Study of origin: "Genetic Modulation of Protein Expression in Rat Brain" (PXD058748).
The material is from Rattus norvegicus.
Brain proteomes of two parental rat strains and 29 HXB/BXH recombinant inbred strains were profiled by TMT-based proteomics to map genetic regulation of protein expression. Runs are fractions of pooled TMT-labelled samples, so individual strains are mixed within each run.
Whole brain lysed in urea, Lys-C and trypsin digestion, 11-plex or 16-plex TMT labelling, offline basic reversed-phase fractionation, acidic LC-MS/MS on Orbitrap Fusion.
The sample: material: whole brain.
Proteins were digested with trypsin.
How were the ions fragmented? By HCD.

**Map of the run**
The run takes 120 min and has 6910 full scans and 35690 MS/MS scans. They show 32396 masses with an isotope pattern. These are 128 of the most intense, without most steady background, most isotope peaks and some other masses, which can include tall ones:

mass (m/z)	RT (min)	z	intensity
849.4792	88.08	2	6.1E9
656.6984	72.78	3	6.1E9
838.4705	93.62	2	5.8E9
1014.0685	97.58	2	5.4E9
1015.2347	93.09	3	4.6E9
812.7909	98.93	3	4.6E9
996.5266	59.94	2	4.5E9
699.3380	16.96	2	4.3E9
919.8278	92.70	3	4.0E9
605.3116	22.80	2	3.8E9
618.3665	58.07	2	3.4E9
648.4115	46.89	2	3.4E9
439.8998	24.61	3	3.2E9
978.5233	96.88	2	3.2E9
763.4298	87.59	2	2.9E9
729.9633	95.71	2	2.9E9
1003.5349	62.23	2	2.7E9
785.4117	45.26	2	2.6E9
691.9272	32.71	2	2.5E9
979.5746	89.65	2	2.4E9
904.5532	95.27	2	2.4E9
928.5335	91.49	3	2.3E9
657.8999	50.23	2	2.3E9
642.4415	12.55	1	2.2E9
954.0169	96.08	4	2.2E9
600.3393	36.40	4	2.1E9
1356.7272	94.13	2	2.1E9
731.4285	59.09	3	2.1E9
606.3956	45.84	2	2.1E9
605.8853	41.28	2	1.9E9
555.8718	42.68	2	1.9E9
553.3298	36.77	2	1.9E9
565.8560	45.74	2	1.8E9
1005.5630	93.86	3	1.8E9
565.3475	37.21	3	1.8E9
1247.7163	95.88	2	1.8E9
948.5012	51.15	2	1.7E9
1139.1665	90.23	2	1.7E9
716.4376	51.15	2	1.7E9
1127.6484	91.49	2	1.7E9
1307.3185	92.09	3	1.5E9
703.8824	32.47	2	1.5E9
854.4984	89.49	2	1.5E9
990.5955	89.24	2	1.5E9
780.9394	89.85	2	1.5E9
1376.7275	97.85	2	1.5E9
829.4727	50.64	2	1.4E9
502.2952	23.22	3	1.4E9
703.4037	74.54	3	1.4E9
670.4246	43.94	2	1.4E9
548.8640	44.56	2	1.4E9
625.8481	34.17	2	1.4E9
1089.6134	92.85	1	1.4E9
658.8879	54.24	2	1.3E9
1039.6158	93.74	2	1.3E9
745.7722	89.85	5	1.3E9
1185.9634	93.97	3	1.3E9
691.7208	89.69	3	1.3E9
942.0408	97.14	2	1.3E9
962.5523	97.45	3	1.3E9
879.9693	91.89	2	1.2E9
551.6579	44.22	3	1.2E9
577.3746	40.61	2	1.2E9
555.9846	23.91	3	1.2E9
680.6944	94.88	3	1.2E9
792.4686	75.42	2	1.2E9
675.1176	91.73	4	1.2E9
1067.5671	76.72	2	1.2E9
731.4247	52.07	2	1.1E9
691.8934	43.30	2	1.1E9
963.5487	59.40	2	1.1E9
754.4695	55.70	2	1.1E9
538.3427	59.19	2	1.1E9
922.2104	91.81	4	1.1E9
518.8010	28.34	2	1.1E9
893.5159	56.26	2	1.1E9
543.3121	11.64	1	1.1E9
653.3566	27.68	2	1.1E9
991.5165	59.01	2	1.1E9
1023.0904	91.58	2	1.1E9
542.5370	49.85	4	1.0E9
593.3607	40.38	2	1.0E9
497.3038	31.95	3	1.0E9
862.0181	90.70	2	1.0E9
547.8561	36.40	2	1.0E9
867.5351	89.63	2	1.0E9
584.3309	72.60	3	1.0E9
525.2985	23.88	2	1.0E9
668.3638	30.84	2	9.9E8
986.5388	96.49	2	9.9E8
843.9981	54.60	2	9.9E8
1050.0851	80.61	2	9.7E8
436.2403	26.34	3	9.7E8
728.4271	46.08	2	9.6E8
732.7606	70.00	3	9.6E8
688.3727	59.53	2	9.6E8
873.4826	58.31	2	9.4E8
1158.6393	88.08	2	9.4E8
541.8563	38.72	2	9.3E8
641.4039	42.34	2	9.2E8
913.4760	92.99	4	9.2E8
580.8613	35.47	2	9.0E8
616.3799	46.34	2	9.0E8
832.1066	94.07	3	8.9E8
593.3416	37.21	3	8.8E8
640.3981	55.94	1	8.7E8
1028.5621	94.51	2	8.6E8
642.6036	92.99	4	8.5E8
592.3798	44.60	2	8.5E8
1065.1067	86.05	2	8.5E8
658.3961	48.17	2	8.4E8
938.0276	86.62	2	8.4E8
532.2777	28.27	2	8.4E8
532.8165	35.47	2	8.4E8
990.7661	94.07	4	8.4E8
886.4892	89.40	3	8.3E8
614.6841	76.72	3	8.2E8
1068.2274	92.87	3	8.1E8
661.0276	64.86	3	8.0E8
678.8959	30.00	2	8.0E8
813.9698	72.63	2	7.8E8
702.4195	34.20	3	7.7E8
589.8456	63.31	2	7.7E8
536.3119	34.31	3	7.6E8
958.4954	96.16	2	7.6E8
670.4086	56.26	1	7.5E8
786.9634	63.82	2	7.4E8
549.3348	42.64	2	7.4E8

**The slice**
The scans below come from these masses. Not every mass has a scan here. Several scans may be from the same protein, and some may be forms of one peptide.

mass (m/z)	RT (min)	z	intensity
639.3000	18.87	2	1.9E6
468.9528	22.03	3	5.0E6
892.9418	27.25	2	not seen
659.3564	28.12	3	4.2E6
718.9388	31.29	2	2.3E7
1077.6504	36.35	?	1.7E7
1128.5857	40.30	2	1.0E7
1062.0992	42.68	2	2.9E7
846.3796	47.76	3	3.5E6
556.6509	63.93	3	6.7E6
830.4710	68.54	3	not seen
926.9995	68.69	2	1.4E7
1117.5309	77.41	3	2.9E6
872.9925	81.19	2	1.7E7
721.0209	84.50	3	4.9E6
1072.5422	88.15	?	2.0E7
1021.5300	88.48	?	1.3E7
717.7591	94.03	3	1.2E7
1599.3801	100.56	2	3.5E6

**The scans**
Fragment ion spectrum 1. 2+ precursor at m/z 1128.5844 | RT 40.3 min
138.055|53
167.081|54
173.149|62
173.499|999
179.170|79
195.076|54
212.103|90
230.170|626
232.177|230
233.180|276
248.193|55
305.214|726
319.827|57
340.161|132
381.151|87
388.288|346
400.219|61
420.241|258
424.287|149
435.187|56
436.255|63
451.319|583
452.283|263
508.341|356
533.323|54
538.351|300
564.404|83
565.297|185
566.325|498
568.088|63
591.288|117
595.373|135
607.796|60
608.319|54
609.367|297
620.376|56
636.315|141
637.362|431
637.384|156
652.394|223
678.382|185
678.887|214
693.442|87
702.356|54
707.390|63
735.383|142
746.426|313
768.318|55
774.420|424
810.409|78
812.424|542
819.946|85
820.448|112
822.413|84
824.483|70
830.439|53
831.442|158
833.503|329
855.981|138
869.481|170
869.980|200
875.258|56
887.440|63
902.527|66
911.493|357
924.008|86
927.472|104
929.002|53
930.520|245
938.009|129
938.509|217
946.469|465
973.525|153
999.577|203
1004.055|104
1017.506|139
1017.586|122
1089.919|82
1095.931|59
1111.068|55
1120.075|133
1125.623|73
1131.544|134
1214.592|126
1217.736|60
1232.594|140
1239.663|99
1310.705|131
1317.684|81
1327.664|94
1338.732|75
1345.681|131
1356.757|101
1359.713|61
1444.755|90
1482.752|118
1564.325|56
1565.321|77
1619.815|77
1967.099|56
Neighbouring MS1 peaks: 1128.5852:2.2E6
Peptide candidates:
- [+304.2071]-FNAHGDANTIVC[+57.0215]NSK[+304.2071] (firm)
Protein: Galectin-1 (Lgals1, P11762)
Annotated peaks: cleaved tag (305.214), internal AHGD (381.151), internal ANTI (400.219), a1 (424.287), y1 (451.319), b1 (452.283), y2 (538.351), b2 (566.325), b9-H2O++ (607.796), a3 (609.367), b3 (637.362), y3 (652.394), a4 (746.426), b4 (774.420), y12++ (810.409), y4 (812.424), b5 (831.442), y5 (911.493), b6 (946.469), b7 (1017.506), prec-NH3++ (1120.075), y7 (1125.623), b8 (1131.544), b9-H2O (1214.592), b9 (1232.594), y8 (1239.663), y9 (1310.705), a10 (1317.684), b10-H2O (1327.664), b10 (1345.681), b11 (1444.755), y11 (1482.752), y12 (1619.815)

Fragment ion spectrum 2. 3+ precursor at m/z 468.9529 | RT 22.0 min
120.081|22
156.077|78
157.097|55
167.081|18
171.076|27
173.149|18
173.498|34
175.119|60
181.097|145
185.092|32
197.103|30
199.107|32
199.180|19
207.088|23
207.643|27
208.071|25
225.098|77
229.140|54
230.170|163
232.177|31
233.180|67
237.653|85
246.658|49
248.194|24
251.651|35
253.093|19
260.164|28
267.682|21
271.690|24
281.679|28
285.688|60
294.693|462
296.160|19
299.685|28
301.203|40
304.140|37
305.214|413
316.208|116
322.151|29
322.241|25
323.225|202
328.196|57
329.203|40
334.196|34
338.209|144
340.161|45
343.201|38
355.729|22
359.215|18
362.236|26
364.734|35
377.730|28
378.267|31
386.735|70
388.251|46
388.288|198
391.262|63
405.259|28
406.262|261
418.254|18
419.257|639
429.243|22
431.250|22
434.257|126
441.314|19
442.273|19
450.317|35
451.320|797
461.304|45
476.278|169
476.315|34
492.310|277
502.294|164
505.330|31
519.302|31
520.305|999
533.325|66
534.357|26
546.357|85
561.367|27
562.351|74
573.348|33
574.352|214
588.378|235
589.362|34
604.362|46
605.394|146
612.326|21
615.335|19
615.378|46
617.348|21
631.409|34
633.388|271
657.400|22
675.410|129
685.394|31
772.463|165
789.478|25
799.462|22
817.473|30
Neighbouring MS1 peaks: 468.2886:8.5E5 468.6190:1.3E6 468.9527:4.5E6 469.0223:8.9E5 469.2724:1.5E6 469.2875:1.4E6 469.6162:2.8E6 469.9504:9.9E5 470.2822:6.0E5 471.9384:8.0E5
Peptide candidates:
- [+304.2071]-NTLPSHK[+304.2071] (firm)
Protein: RNA polymerase I and III subunit D (Polr1d, A0A8I6GK67)
Annotated peaks: internal PS-CO (157.097), internal PS-H2O (167.081), internal PS (185.092), internal SH-CO (197.103), internal SH-H2O (207.088), internal SH (225.098), y2++ (294.693), internal PSH-H2O (304.140), cleaved tag (305.214), internal PSH (322.151), y3-H2O++ (329.203), y3++ (338.209), y4-H2O++ (377.730), y4++ (386.735), a1 (391.262), b1 (419.257), y1 (451.320), a2 (492.310), b2-H2O (502.294), b2 (520.305), y2 (588.378), a3 (605.394), b3-H2O (615.378), b3 (633.388), y3-H2O (657.400), y3 (675.410), y4 (772.463), a5 (789.478), b5-H2O (799.462), b5 (817.473)

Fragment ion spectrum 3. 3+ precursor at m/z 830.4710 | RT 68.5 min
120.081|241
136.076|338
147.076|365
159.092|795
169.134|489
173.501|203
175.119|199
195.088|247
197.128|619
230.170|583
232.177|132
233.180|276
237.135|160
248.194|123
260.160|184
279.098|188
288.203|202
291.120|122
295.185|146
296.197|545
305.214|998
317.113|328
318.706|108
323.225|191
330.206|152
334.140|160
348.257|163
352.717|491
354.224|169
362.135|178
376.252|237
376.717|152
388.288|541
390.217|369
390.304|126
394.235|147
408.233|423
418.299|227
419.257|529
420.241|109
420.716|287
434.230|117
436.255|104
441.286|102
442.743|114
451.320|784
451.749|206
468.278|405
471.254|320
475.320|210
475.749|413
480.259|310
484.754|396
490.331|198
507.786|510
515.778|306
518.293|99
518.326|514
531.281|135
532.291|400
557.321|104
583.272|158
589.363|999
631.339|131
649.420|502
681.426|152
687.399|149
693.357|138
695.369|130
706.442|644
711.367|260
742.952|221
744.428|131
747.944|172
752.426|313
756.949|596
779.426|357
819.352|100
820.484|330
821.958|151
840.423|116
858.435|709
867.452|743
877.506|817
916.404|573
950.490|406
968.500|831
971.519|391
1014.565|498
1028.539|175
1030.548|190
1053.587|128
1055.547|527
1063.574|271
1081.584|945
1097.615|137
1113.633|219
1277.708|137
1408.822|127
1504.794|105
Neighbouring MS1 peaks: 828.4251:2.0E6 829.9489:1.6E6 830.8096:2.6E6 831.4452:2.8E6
Peptide candidates:
- [+304.2071]-NVAYDTLPVVVHGNGPTK[+304.2071] (firm)
Protein: Multifunctional procollagen lysine hydroxylase and glycosyltransferase LH3 (Plod3, Q5U367)
Annotated peaks: immonium Y (136.076), internal PVV (296.197), cleaved tag (305.214), b1 (419.257), y1 (451.320), a2 (490.331), y7++ (507.786), b2 (518.326), y8++ (557.321), b3 (589.363), y3 (649.420), y4 (706.442), b4 (752.426), y5 (820.484), b5 (867.452), y6 (877.506), b6-H2O (950.490), b6 (968.500), y7 (1014.565), a7 (1053.587), b7-H2O (1063.574), b7 (1081.584), y8 (1113.633), b9 (1277.708), y11 (1408.822)

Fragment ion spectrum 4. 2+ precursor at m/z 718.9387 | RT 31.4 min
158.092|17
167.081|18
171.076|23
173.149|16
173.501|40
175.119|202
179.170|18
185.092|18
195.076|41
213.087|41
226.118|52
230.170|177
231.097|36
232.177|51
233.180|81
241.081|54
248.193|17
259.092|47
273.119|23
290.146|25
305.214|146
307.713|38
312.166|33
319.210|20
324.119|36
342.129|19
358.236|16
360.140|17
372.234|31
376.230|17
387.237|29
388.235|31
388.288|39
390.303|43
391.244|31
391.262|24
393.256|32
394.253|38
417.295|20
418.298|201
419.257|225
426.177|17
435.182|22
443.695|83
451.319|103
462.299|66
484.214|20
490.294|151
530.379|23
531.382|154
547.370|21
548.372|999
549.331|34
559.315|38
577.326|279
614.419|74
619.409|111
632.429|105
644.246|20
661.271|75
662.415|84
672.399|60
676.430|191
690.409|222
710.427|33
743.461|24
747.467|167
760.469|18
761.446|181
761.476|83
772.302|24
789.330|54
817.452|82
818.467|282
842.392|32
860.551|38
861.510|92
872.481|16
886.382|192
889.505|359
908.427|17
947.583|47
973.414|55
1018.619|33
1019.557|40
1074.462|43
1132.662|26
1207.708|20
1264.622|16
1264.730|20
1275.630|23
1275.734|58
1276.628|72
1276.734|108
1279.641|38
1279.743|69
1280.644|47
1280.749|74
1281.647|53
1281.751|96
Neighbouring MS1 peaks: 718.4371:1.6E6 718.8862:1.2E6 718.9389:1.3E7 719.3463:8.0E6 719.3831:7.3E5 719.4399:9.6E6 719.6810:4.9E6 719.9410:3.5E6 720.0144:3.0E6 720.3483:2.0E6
Peptide candidates:
- [+304.2071]-NASLAGAPK[+304.2071] (firm)
Protein: [Pyruvate dehydrogenase (acetyl-transferring)] kinase isozyme 2, mitochondrial (Pdk2, Q64536)
Annotated peaks: internal GAP (226.118), cleaved tag (305.214), a1 (391.262), b1 (419.257), y1 (451.319), a2 (462.299), b2 (490.294), y2 (548.372), a3 (549.331), b3-H2O (559.315), b3 (577.326), y3 (619.409), a4 (662.415), b4-H2O (672.399), y4 (676.430), b4 (690.409), prec-NH3++ (710.427), y5 (747.467), b5 (761.446), b6 (818.467), y6 (860.551), a7 (861.510), b7-NH3 (872.481), b7 (889.505), y7 (947.583), y8 (1018.619)

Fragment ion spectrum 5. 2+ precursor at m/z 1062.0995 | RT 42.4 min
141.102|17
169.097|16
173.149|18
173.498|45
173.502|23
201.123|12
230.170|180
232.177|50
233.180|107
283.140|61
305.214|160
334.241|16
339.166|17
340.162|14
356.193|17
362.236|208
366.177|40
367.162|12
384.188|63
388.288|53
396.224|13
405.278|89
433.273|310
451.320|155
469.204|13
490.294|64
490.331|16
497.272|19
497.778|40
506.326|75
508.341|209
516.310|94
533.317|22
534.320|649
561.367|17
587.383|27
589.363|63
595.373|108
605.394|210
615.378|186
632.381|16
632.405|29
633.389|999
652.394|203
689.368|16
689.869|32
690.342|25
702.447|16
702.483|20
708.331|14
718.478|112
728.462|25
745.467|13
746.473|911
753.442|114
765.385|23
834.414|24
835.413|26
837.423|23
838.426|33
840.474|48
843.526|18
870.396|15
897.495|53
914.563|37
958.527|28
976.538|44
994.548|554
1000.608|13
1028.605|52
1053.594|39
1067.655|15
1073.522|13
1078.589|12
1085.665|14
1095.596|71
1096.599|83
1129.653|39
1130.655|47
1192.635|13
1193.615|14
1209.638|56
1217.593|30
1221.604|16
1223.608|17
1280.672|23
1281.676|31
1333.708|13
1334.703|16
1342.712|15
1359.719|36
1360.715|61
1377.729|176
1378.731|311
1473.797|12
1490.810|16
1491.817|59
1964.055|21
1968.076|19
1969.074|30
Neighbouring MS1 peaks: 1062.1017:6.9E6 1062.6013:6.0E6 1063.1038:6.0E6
Peptide candidates:
- [+304.2071]-GATVLPANTPGSTGSGK[+304.2071] (firm)
Protein: Oxysterol-binding protein (Osbp, D4A9D8)
Annotated peaks: internal PA-CO (141.102), internal PA (169.097), internal TV (201.123), internal PAN (283.140), cleaved tag (305.214), a1 (334.241), b1 (362.236), internal PANT (384.188), internal LPAN (396.224), a2 (405.278), b2 (433.273), y1 (451.320), y2-H2O (490.331), y8++ (497.778), a3 (506.326), y2 (508.341), b3-H2O (516.310), b3 (534.320), y3 (595.373), a4 (605.394), b4-H2O (615.378), b4 (633.389), y4 (652.394), y12++ (689.368), a5 (718.478), b5-H2O (728.462), b5 (746.473), y5 (753.442), y6 (840.474), b6 (843.526), y7 (897.495), b7 (914.563), y8-H2O (976.538), y8 (994.548), a8 (1000.608), b8 (1028.605), prec-NH3++ (1053.594), y9 (1095.596), y9 M+1 (1096.599), b9 (1129.653), b9 M+1 (1130.655), y10 (1209.638), y11 (1280.672), y11 M+1 (1281.676), y12-H2O (1359.719), y12 (1377.729), y13-NH3 (1473.797), y13 (1490.810)

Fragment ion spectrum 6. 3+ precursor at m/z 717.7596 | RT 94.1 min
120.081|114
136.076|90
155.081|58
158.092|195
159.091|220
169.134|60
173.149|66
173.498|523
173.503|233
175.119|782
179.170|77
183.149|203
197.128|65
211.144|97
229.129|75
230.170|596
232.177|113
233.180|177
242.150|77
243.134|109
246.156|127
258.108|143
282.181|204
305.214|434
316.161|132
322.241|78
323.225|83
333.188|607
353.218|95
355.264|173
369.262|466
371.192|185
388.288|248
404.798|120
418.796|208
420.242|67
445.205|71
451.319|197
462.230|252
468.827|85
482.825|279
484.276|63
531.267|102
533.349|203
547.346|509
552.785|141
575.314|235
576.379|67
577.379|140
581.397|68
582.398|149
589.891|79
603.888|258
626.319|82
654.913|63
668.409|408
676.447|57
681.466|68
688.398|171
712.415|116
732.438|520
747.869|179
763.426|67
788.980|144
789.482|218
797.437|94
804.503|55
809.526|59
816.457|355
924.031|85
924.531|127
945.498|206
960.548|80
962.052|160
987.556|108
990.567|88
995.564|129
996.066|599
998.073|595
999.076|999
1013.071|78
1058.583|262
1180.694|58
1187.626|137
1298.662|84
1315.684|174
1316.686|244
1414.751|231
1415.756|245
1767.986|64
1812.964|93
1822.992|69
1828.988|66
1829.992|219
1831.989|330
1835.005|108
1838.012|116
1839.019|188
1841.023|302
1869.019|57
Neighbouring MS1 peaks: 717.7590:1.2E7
Peptide candidates:
- [+304.2071]-K[+304.2071]VQELEQLIESAR (firm)
Protein: Small G protein signaling modulator 1 (Sgsm1, A0A8I6A6E1)
Annotated peaks: y1-NH3 (158.092), y1 (175.119), y2-NH3 (229.129), y2 (246.156), cleaved tag (305.214), y3-NH3 (316.161), y3 (333.188), b1++ (369.262), internal QEL (371.192), b2++ (418.796), y4-NH3 (445.205), y4 (462.230), b3++ (482.825), internal LEQL (484.276), b4++ (547.346), y5 (575.314), b5++ (603.888), b6++ (668.409), y6 (688.398), b7++ (732.438), b8++ (788.980), b8++ M+1 (789.482), y7 (816.457), y8 (945.498), y9 (1058.583), y10 (1187.626), y11-NH3 (1298.662), y11 (1315.684), y11 M+1 (1316.686), y12 (1414.751), y12 M+1 (1415.756)

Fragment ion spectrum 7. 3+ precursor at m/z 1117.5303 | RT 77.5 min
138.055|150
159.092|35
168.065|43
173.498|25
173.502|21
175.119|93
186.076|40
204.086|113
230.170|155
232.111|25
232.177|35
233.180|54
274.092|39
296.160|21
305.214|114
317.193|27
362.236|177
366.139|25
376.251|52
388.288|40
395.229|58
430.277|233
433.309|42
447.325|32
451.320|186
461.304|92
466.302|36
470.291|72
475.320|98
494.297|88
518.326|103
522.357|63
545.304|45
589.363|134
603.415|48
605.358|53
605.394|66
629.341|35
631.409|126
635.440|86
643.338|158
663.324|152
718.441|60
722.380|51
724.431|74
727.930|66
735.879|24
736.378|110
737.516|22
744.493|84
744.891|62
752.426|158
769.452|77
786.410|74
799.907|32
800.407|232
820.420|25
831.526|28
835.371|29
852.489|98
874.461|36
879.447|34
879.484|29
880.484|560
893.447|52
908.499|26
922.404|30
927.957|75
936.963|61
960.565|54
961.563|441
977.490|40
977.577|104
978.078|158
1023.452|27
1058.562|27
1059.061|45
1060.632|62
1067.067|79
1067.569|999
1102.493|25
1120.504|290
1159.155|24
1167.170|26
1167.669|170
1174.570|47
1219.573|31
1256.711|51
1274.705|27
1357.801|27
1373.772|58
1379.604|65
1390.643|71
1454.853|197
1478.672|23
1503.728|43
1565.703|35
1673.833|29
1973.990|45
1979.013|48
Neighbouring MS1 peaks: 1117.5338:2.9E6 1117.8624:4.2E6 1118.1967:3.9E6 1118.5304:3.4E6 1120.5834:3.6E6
Peptide candidates:
- [+304.2071]-K[+304.2071]SDC[+57.0215]GEWQWSVC[+57.0215]VPTSGDC[+57.0215]GLGTR (firm)
Protein: Pleiotrophin (Ptn, P63090)
Annotated peaks: immonium W (159.092), y1 (175.119), cleaved tag (305.214), b3++ (470.291), b6++ (643.338), y6 (663.324), b7++ (736.378), b1 (737.516), b8++ (800.407), y8 (835.371), b9++ (893.447), y9 (922.404), b10-H2O++ (927.957), b10++ (936.963), b11-H2O++ (977.490), y10 (1023.452), y11-H2O (1102.493), y11 (1120.504), y12 (1219.573), y13 (1379.604), y14 (1478.672), y15 (1565.703)

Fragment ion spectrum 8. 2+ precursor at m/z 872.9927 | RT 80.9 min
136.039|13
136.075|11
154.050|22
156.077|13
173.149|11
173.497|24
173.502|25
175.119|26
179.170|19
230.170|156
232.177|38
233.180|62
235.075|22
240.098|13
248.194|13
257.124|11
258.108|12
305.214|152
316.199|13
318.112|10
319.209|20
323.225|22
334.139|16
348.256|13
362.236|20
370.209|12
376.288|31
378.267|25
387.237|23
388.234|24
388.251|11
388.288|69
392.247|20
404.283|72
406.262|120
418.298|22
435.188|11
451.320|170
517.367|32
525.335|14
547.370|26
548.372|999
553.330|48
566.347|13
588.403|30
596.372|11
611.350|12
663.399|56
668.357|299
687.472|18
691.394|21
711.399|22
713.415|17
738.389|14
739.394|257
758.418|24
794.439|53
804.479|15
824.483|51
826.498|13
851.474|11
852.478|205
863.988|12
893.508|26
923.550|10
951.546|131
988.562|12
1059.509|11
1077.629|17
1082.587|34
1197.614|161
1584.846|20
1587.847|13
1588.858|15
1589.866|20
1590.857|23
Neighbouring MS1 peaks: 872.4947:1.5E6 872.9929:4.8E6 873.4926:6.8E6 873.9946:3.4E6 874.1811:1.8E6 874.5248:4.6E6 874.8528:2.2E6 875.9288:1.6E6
Peptide candidates:
- [+304.2071]-TFDAIVMDPK[+304.2071] (firm)
Protein: Protein disulfide-isomerase A4 (Pdia4, P38659)
Annotated peaks: cleaved tag (305.214), internal FDA (334.139), a1 (378.267), b1 (406.262), y1 (451.320), a2 (525.335), y2 (548.372), b2 (553.330), y3 (663.399), b3 (668.357), a4 (711.399), b4 (739.394), y4 (794.439), a5 (824.483), b5 (852.478), prec-H2O++ (863.988), y5 (893.508), a6 (923.550), b6 (951.546), y7 (1077.629), b7 (1082.587), b8 (1197.614)
Likely also present: [+304.2071]-VIAVADDFC[+57.0215]K[+304.2071], charge 2, m/z 873.49; its peaks: b2 (517.367), b3 (588.403), y2 (611.350), b4 (687.472), y3 (758.418), b7 (988.562), y6 (1059.509)

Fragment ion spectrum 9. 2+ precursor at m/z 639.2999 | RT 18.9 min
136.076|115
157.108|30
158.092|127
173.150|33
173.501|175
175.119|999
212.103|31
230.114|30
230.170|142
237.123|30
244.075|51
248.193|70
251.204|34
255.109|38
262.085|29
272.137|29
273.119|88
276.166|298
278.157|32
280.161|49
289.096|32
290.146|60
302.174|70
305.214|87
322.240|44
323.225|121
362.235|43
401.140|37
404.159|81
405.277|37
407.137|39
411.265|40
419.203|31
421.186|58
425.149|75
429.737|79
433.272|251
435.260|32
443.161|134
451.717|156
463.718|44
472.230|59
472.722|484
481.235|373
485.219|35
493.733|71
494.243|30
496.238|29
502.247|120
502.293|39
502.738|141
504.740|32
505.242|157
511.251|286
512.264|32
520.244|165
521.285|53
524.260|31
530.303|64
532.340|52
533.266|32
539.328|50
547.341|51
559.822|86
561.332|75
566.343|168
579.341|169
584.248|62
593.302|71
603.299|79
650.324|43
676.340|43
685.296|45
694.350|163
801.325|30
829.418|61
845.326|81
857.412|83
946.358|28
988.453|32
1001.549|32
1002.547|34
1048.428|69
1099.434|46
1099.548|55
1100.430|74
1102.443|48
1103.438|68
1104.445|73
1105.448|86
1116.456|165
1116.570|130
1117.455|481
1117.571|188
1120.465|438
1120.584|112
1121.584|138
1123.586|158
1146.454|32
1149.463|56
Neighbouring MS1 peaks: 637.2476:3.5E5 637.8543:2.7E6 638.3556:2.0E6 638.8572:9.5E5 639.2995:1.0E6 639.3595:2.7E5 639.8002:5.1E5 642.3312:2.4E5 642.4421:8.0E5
Peptide candidates:
- [+304.2071]-QC[+57.0215]TYMDR (firm)
Protein: Phospholipase ABHD3 (Abhd3, D4A3D4)
Annotated peaks: immonium Y (136.076), y1-H2O (157.108), y1-NH3 (158.092), y1 (175.119), y2-H2O (272.137), y2-NH3 (273.119), y2 (290.146), cleaved tag (305.214), y3-NH3 (404.159), a1 (405.277), internal C[+57.0215]TY-H2O (407.137), y3 (421.186), internal C[+57.0215]TY (425.149), b1 (433.272), y4 (584.248), b2 (593.302), b3-H2O (676.340), y5 (685.296), b3 (694.350), a4 (829.418), y6 (845.326), b4 (857.412), b5 (988.453)

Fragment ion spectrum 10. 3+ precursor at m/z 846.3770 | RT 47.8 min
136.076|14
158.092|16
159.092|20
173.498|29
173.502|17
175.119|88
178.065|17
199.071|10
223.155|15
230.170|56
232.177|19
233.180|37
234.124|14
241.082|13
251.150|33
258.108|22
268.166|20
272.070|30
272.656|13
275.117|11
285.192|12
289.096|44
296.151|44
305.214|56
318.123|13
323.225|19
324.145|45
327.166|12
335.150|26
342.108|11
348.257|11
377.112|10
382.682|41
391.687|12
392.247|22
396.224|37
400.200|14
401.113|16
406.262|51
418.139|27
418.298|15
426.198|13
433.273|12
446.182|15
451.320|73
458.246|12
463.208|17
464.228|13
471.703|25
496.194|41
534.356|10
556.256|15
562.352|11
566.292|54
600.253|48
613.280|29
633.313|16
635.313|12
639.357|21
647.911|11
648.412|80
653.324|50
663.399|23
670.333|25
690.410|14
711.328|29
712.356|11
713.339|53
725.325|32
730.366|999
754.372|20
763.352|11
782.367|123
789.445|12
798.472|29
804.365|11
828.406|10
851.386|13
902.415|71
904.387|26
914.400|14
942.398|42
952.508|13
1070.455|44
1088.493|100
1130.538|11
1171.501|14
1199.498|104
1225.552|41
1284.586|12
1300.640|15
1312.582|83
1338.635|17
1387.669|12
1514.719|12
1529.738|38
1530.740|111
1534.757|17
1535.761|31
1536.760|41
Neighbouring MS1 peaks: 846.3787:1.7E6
Peptide candidates:
- [+304.2071]-TC[+57.0215]SEC[+57.0215]QELHWGDPGLQC[+57.0215]R (firm)
Protein: Laminin subunit beta-2 (Lamb2, P15800)
Annotated peaks: y1-NH3 (158.092), immonium W (159.092), y1 (175.119), internal LH-CO (223.155), internal LH (251.150), internal QE (258.108), internal PGL (268.166), internal C[+57.0215]Q (289.096), internal HW-CO (296.151), cleaved tag (305.214), y2-NH3 (318.123), internal HW (324.145), y2 (335.150), internal C[+57.0215]SE (377.112), internal PGLQ (396.224), b1 (406.262), internal EC[+57.0215]Q (418.139), y3-NH3 (446.182), y3 (463.208), internal HWGD (496.194), internal PGLQC[+57.0215] (556.256), b2 (566.292), y10++ (613.280), y5 (633.313), b3-H2O (635.313), b3 (653.324), y6-NH3 (713.339), b9++ (725.325), y6 (730.366), a4 (754.372), b4 (782.367), y8 (902.415), b12++ (904.387), a5 (914.400), b5 (942.398), b6 (1070.455), y9 (1088.493), a7 (1171.501), b7 (1199.498), y10 (1225.552), a8 (1284.586), b8 (1312.582), y11 (1338.635)

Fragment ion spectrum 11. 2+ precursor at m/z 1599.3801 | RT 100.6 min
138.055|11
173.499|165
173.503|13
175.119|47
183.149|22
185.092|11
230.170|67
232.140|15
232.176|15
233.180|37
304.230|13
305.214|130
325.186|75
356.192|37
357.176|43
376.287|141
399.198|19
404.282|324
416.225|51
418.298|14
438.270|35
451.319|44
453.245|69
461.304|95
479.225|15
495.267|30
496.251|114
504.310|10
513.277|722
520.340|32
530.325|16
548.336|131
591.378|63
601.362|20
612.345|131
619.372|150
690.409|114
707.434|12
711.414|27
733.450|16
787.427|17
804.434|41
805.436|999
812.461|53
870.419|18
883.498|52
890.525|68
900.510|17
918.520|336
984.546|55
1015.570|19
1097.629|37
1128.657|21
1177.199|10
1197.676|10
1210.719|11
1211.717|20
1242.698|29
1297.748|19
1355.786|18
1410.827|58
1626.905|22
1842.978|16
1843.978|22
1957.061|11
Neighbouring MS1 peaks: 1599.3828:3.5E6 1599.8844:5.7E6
Peptide candidates:
- [+304.2071]-VGSAADIPINISETDLSLLTATVVPPSGR (firm)
Protein: Filamin A (Flna, A0A8I5ZV49)
Annotated peaks: y1 (175.119), internal PS (185.092), y2 (232.140), cleaved tag (305.214), internal PIN (325.186), a1 (376.287), y4-NH3 (399.198), b1 (404.282), y4 (416.225), internal IPIN (438.270), b2 (461.304), y5-H2O (495.267), y5-NH3 (496.251), y5 (513.277), a3 (520.340), b3-H2O (530.325), b3 (548.336), a4 (591.378), b4-H2O (601.362), y6 (612.345), b4 (619.372), b5 (690.409), y7 (711.414), b6-H2O (787.427), b6 (805.436), y8 (812.461), y9 (883.498), a7 (890.525), b7-H2O (900.510), b7 (918.520), y10 (984.546), b8 (1015.570), y11 (1097.629), b9 (1128.657), y12 (1210.719), b10 (1242.698), y13 (1297.748), b11 (1355.786), y14 (1410.827), y16 (1626.905), y18 (1842.978), y18 M+1 (1843.978)

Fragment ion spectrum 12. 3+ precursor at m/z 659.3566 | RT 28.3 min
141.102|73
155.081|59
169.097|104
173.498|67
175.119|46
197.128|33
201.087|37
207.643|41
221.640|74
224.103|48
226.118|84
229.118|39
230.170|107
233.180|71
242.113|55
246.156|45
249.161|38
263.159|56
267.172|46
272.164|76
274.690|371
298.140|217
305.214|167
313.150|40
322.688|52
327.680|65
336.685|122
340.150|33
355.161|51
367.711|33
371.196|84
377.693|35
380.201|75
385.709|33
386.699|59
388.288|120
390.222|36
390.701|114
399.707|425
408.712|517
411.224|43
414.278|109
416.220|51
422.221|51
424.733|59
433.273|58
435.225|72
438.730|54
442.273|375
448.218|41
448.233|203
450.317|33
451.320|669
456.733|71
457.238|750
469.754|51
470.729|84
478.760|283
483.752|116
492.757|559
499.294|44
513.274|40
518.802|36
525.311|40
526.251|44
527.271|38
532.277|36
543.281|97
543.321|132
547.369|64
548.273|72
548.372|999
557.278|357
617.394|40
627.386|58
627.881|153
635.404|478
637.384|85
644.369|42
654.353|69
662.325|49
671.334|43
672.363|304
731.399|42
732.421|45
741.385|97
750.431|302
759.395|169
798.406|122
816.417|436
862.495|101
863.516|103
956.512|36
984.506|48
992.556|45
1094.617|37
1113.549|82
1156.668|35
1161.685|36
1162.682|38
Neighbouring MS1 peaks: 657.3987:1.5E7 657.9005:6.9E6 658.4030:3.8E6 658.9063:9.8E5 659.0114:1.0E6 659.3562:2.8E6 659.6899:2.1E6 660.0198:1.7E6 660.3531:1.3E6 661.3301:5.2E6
Peptide candidates:
- [+304.2071]-HTESGPAELDSPK[+304.2071] (firm)
Protein: protein-serine/threonine phosphatase (Ppm1b, A0A0G2K7Q5)
Annotated peaks: internal PA-CO (141.102), internal GP (155.081), internal PA (169.097), internal AE (201.087), b1++ (221.640), internal SGP-H2O (224.103), internal GPA (226.118), internal LD (229.118), internal SGP (242.113), b2-H2O++ (263.159), b2++ (272.164), y2++ (274.690), internal PAE (298.140), cleaved tag (305.214), internal SGPA (313.150), b3-H2O++ (327.680), b3++ (336.685), internal GPAE (355.161), b4-H2O++ (371.196), b4++ (380.201), b5-H2O++ (399.707), b5++ (408.712), internal PAEL (411.224), a1 (414.278), b1 (442.273), b6-H2O++ (448.233), y1 (451.320), b6++ (457.238), b7-H2O++ (483.752), b7++ (492.757), b2-H2O (525.311), internal PAELD (526.251), b2 (543.321), b8-H2O++ (548.273), y2 (548.372), b8++ (557.278), y3-H2O (617.394), y3 (635.404), a3 (644.369), b3-H2O (654.353), b10-H2O++ (662.325), b10++ (671.334), b3 (672.363), a4 (731.399), y4-H2O (732.421), b4-H2O (741.385), y4 (750.431), b4 (759.395), b5-H2O (798.406), b5 (816.417), y5 (863.516), a7 (956.512), b7 (984.506), y6 (992.556), b8 (1113.549)

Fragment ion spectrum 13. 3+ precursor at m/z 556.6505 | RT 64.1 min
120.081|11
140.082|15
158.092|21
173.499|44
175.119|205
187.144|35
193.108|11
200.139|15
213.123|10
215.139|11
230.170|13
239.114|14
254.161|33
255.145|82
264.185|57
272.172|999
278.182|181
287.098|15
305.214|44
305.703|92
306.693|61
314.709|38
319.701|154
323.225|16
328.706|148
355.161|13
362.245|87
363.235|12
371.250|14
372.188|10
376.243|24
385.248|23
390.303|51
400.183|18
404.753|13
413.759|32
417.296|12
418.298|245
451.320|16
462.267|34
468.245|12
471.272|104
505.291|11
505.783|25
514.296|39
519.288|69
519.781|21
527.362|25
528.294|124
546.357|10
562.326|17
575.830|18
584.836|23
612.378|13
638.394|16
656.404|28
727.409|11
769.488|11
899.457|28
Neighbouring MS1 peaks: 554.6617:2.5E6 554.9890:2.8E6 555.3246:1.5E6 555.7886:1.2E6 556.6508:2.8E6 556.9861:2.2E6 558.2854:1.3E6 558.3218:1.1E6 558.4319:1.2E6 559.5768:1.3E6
Peptide candidates:
- [+304.2071]-LHTLGDNLLDPR (firm)
Protein: Laminin subunit beta-2 (Lamb2, P15800)
Annotated peaks: y1-NH3 (158.092), y1 (175.119), internal TL-CO (187.144), internal TL (215.139), internal HT (239.114), y2-H2O (254.161), y2-NH3 (255.145), y2 (272.172), b2++ (278.182), internal GDN (287.098), cleaved tag (305.214), b3-H2O++ (319.701), b3++ (328.706), b4-H2O++ (376.243), b4++ (385.248), a1 (390.303), internal LGDN (400.183), b5-H2O++ (404.753), b5++ (413.759), b1 (418.298), b6-H2O++ (462.267), b6++ (471.272), b7-H2O++ (519.288), b7-NH3++ (519.781), a2 (527.362), b7++ (528.294), b8-H2O++ (575.830), b8++ (584.836), b3-H2O (638.394), b3 (656.404), y6 (727.409), b4 (769.488), y8 (899.457)

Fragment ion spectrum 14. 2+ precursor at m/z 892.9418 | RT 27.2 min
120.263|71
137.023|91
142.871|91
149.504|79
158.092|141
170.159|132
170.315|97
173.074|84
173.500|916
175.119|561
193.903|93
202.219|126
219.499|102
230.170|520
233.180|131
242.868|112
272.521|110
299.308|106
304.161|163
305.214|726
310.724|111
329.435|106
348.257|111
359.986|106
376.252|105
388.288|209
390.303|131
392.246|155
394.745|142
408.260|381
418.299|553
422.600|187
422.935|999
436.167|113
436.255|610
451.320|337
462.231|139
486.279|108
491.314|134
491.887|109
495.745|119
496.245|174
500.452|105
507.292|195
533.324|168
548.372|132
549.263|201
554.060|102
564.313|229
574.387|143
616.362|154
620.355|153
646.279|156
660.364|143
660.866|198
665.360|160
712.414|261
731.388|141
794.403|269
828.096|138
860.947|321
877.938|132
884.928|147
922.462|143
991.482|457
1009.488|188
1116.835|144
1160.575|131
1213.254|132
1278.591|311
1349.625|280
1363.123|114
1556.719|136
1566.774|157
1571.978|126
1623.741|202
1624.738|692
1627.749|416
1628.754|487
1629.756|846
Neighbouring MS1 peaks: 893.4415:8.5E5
Peptide candidates:
- [+304.2071]-MAGTEQSLNSASER (firm)
Protein: Laminin subunit beta-2 (Lamb2, P15800)
Annotated peaks: y1-NH3 (158.092), y1 (175.119), y2 (304.161), cleaved tag (305.214), a1 (408.260), b1 (436.255), y4 (462.231), y9++ (496.245), b2 (507.292), y5 (549.263), b3 (564.313), y6-NH3 (646.279), b4 (665.360), b5 (794.403), b6 (922.462), y9 (991.482), b7 (1009.488), y12 (1278.591), y13 (1349.625)

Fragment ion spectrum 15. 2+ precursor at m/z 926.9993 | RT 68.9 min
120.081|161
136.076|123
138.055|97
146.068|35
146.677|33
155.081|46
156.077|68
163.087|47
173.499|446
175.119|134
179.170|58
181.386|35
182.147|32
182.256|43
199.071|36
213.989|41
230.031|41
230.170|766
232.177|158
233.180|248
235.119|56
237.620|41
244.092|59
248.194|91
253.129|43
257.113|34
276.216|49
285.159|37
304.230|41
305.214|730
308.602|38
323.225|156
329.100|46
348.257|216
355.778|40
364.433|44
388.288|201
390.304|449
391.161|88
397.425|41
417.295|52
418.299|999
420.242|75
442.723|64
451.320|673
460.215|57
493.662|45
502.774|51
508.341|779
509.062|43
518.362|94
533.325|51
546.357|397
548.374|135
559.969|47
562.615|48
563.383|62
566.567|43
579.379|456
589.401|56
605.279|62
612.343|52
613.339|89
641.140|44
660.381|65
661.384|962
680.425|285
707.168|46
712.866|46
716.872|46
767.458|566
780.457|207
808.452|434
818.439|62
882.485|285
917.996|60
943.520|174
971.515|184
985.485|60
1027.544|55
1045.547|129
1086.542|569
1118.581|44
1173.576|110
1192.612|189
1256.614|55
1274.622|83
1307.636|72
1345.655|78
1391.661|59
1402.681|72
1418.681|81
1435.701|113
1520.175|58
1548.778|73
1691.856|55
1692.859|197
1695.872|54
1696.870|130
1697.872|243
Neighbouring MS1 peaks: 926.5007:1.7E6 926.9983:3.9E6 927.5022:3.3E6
Peptide candidates:
- [+304.2071]-LQDFYDSTAGK[+304.2071] (firm)
Protein: 5'-deoxynucleotidase HDDC2 (Hddc2, A6JUR8)
Annotated peaks: immonium F (120.081), immonium Y (136.076), internal QD (244.092), cleaved tag (305.214), a1 (390.304), internal QDF (391.161), b1 (418.299), y1 (451.320), y2 (508.341), a2 (518.362), b2 (546.357), y3 (579.379), b3 (661.384), y4 (680.425), y5 (767.458), a4 (780.457), b4 (808.452), y6 (882.485), prec-H2O++ (917.996), a5 (943.520), b5 (971.515), y7-H2O (1027.544), y7 (1045.547), b6 (1086.542), b7 (1173.576), y8 (1192.612), b8-H2O (1256.614), b8 (1274.622), y9 (1307.636), b9 (1345.655), b10 (1402.681), y10-NH3 (1418.681), y10 (1435.701)

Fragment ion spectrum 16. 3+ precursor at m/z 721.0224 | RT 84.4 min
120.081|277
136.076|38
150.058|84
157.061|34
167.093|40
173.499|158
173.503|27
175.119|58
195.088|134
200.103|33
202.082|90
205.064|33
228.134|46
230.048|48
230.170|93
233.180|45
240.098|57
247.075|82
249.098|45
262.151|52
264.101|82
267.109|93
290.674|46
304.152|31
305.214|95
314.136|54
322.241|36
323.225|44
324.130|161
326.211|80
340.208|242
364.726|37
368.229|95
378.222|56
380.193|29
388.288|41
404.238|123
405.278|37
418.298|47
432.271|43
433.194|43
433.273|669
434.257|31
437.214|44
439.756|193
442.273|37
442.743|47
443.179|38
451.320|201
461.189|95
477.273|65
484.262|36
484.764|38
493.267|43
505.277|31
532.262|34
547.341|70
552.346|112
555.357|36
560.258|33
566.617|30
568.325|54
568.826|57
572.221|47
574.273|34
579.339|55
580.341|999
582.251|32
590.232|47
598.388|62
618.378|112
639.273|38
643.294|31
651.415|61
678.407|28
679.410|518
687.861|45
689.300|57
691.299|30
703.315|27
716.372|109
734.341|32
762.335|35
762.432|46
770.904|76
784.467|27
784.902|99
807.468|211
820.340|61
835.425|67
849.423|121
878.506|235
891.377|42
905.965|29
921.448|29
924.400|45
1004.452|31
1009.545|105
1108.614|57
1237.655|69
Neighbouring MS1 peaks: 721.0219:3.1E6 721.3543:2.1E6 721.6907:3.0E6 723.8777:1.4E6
Peptide candidates:
- [+304.2071]-QFVQAMVEHGHELSNM (firm)
Protein: Phospholipase ABHD3 (Abhd3, D4A3D4)
Annotated peaks: immonium F (120.081), y1 (150.058), internal HG-CO (167.093), internal HG (195.088), internal QA (200.103), internal SN (202.082), internal VQ (228.134), y2-NH3 (247.075), internal EH-H2O (249.098), y2 (264.101), internal EH (267.109), cleaved tag (305.214), internal EHG (324.130), internal HEL (380.193), a1 (405.278), b1 (433.273), internal GHEL (437.214), internal EHGH (461.189), a2 (552.346), b2 (580.341), a3 (651.415), b3 (679.410), b9++ (687.861), b10++ (716.372), b11++ (784.902), b4 (807.468), b12++ (849.423), b5 (878.506), b13++ (905.965), y8 (924.400), b6 (1009.545), b7 (1108.614), b8 (1237.655)

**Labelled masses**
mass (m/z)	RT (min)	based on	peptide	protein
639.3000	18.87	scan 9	[+304.2071]-QC[+57.0215]TYMDR	Abhd3
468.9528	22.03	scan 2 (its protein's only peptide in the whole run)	[+304.2071]-NTLPSHK[+304.2071]	Polr1d (rests on one peptide)
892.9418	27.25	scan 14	[+304.2071]-MAGTEQSLNSASER	Lamb2
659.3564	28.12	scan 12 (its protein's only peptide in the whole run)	[+304.2071]-HTESGPAELDSPK[+304.2071]	Ppm1b (rests on one peptide)
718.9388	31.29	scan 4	[+304.2071]-NASLAGAPK[+304.2071]	Pdk2
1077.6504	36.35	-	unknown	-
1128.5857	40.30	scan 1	[+304.2071]-FNAHGDANTIVC[+57.0215]NSK[+304.2071]	Lgals1
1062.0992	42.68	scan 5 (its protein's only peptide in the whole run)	[+304.2071]-GATVLPANTPGSTGSGK[+304.2071]	Osbp (rests on one peptide)
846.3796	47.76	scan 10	[+304.2071]-TC[+57.0215]SEC[+57.0215]QELHWGDPGLQC[+57.0215]R	Lamb2
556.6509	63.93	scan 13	[+304.2071]-LHTLGDNLLDPR	Lamb2
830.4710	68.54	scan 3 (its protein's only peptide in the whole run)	[+304.2071]-NVAYDTLPVVVHGNGPTK[+304.2071]	Plod3 (rests on one peptide)
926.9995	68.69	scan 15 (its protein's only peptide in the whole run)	[+304.2071]-LQDFYDSTAGK[+304.2071]	Hddc2 (rests on one peptide)
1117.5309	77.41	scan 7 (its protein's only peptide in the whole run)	[+304.2071]-K[+304.2071]SDC[+57.0215]GEWQWSVC[+57.0215]VPTSGDC[+57.0215]GLGTR	Ptn (rests on one peptide)
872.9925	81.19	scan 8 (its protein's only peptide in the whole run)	[+304.2071]-TFDAIVMDPK[+304.2071]	Pdia4 (rests on one peptide)
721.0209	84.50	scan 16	[+304.2071]-QFVQAMVEHGHELSNM	Abhd3
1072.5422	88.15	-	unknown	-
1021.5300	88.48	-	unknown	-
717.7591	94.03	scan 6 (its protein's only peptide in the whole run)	[+304.2071]-K[+304.2071]VQELEQLIESAR	Sgsm1 (rests on one peptide)
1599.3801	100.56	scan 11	[+304.2071]-VGSAADIPINISETDLSLLTATVVPPSGR	Flna

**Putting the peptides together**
- Scans 9 and 16: 2 peptides of Phospholipase ABHD3 (Abhd3, D4A3D4). These scans cover residues 518-524 and 528-543 of its 543 residues.
- Scans 10, 13 and 14: 3 peptides of Laminin subunit beta-2 (Lamb2, P15800). These scans cover residues 255-266, 1127-1144 and 1649-1662 of its 1801 residues.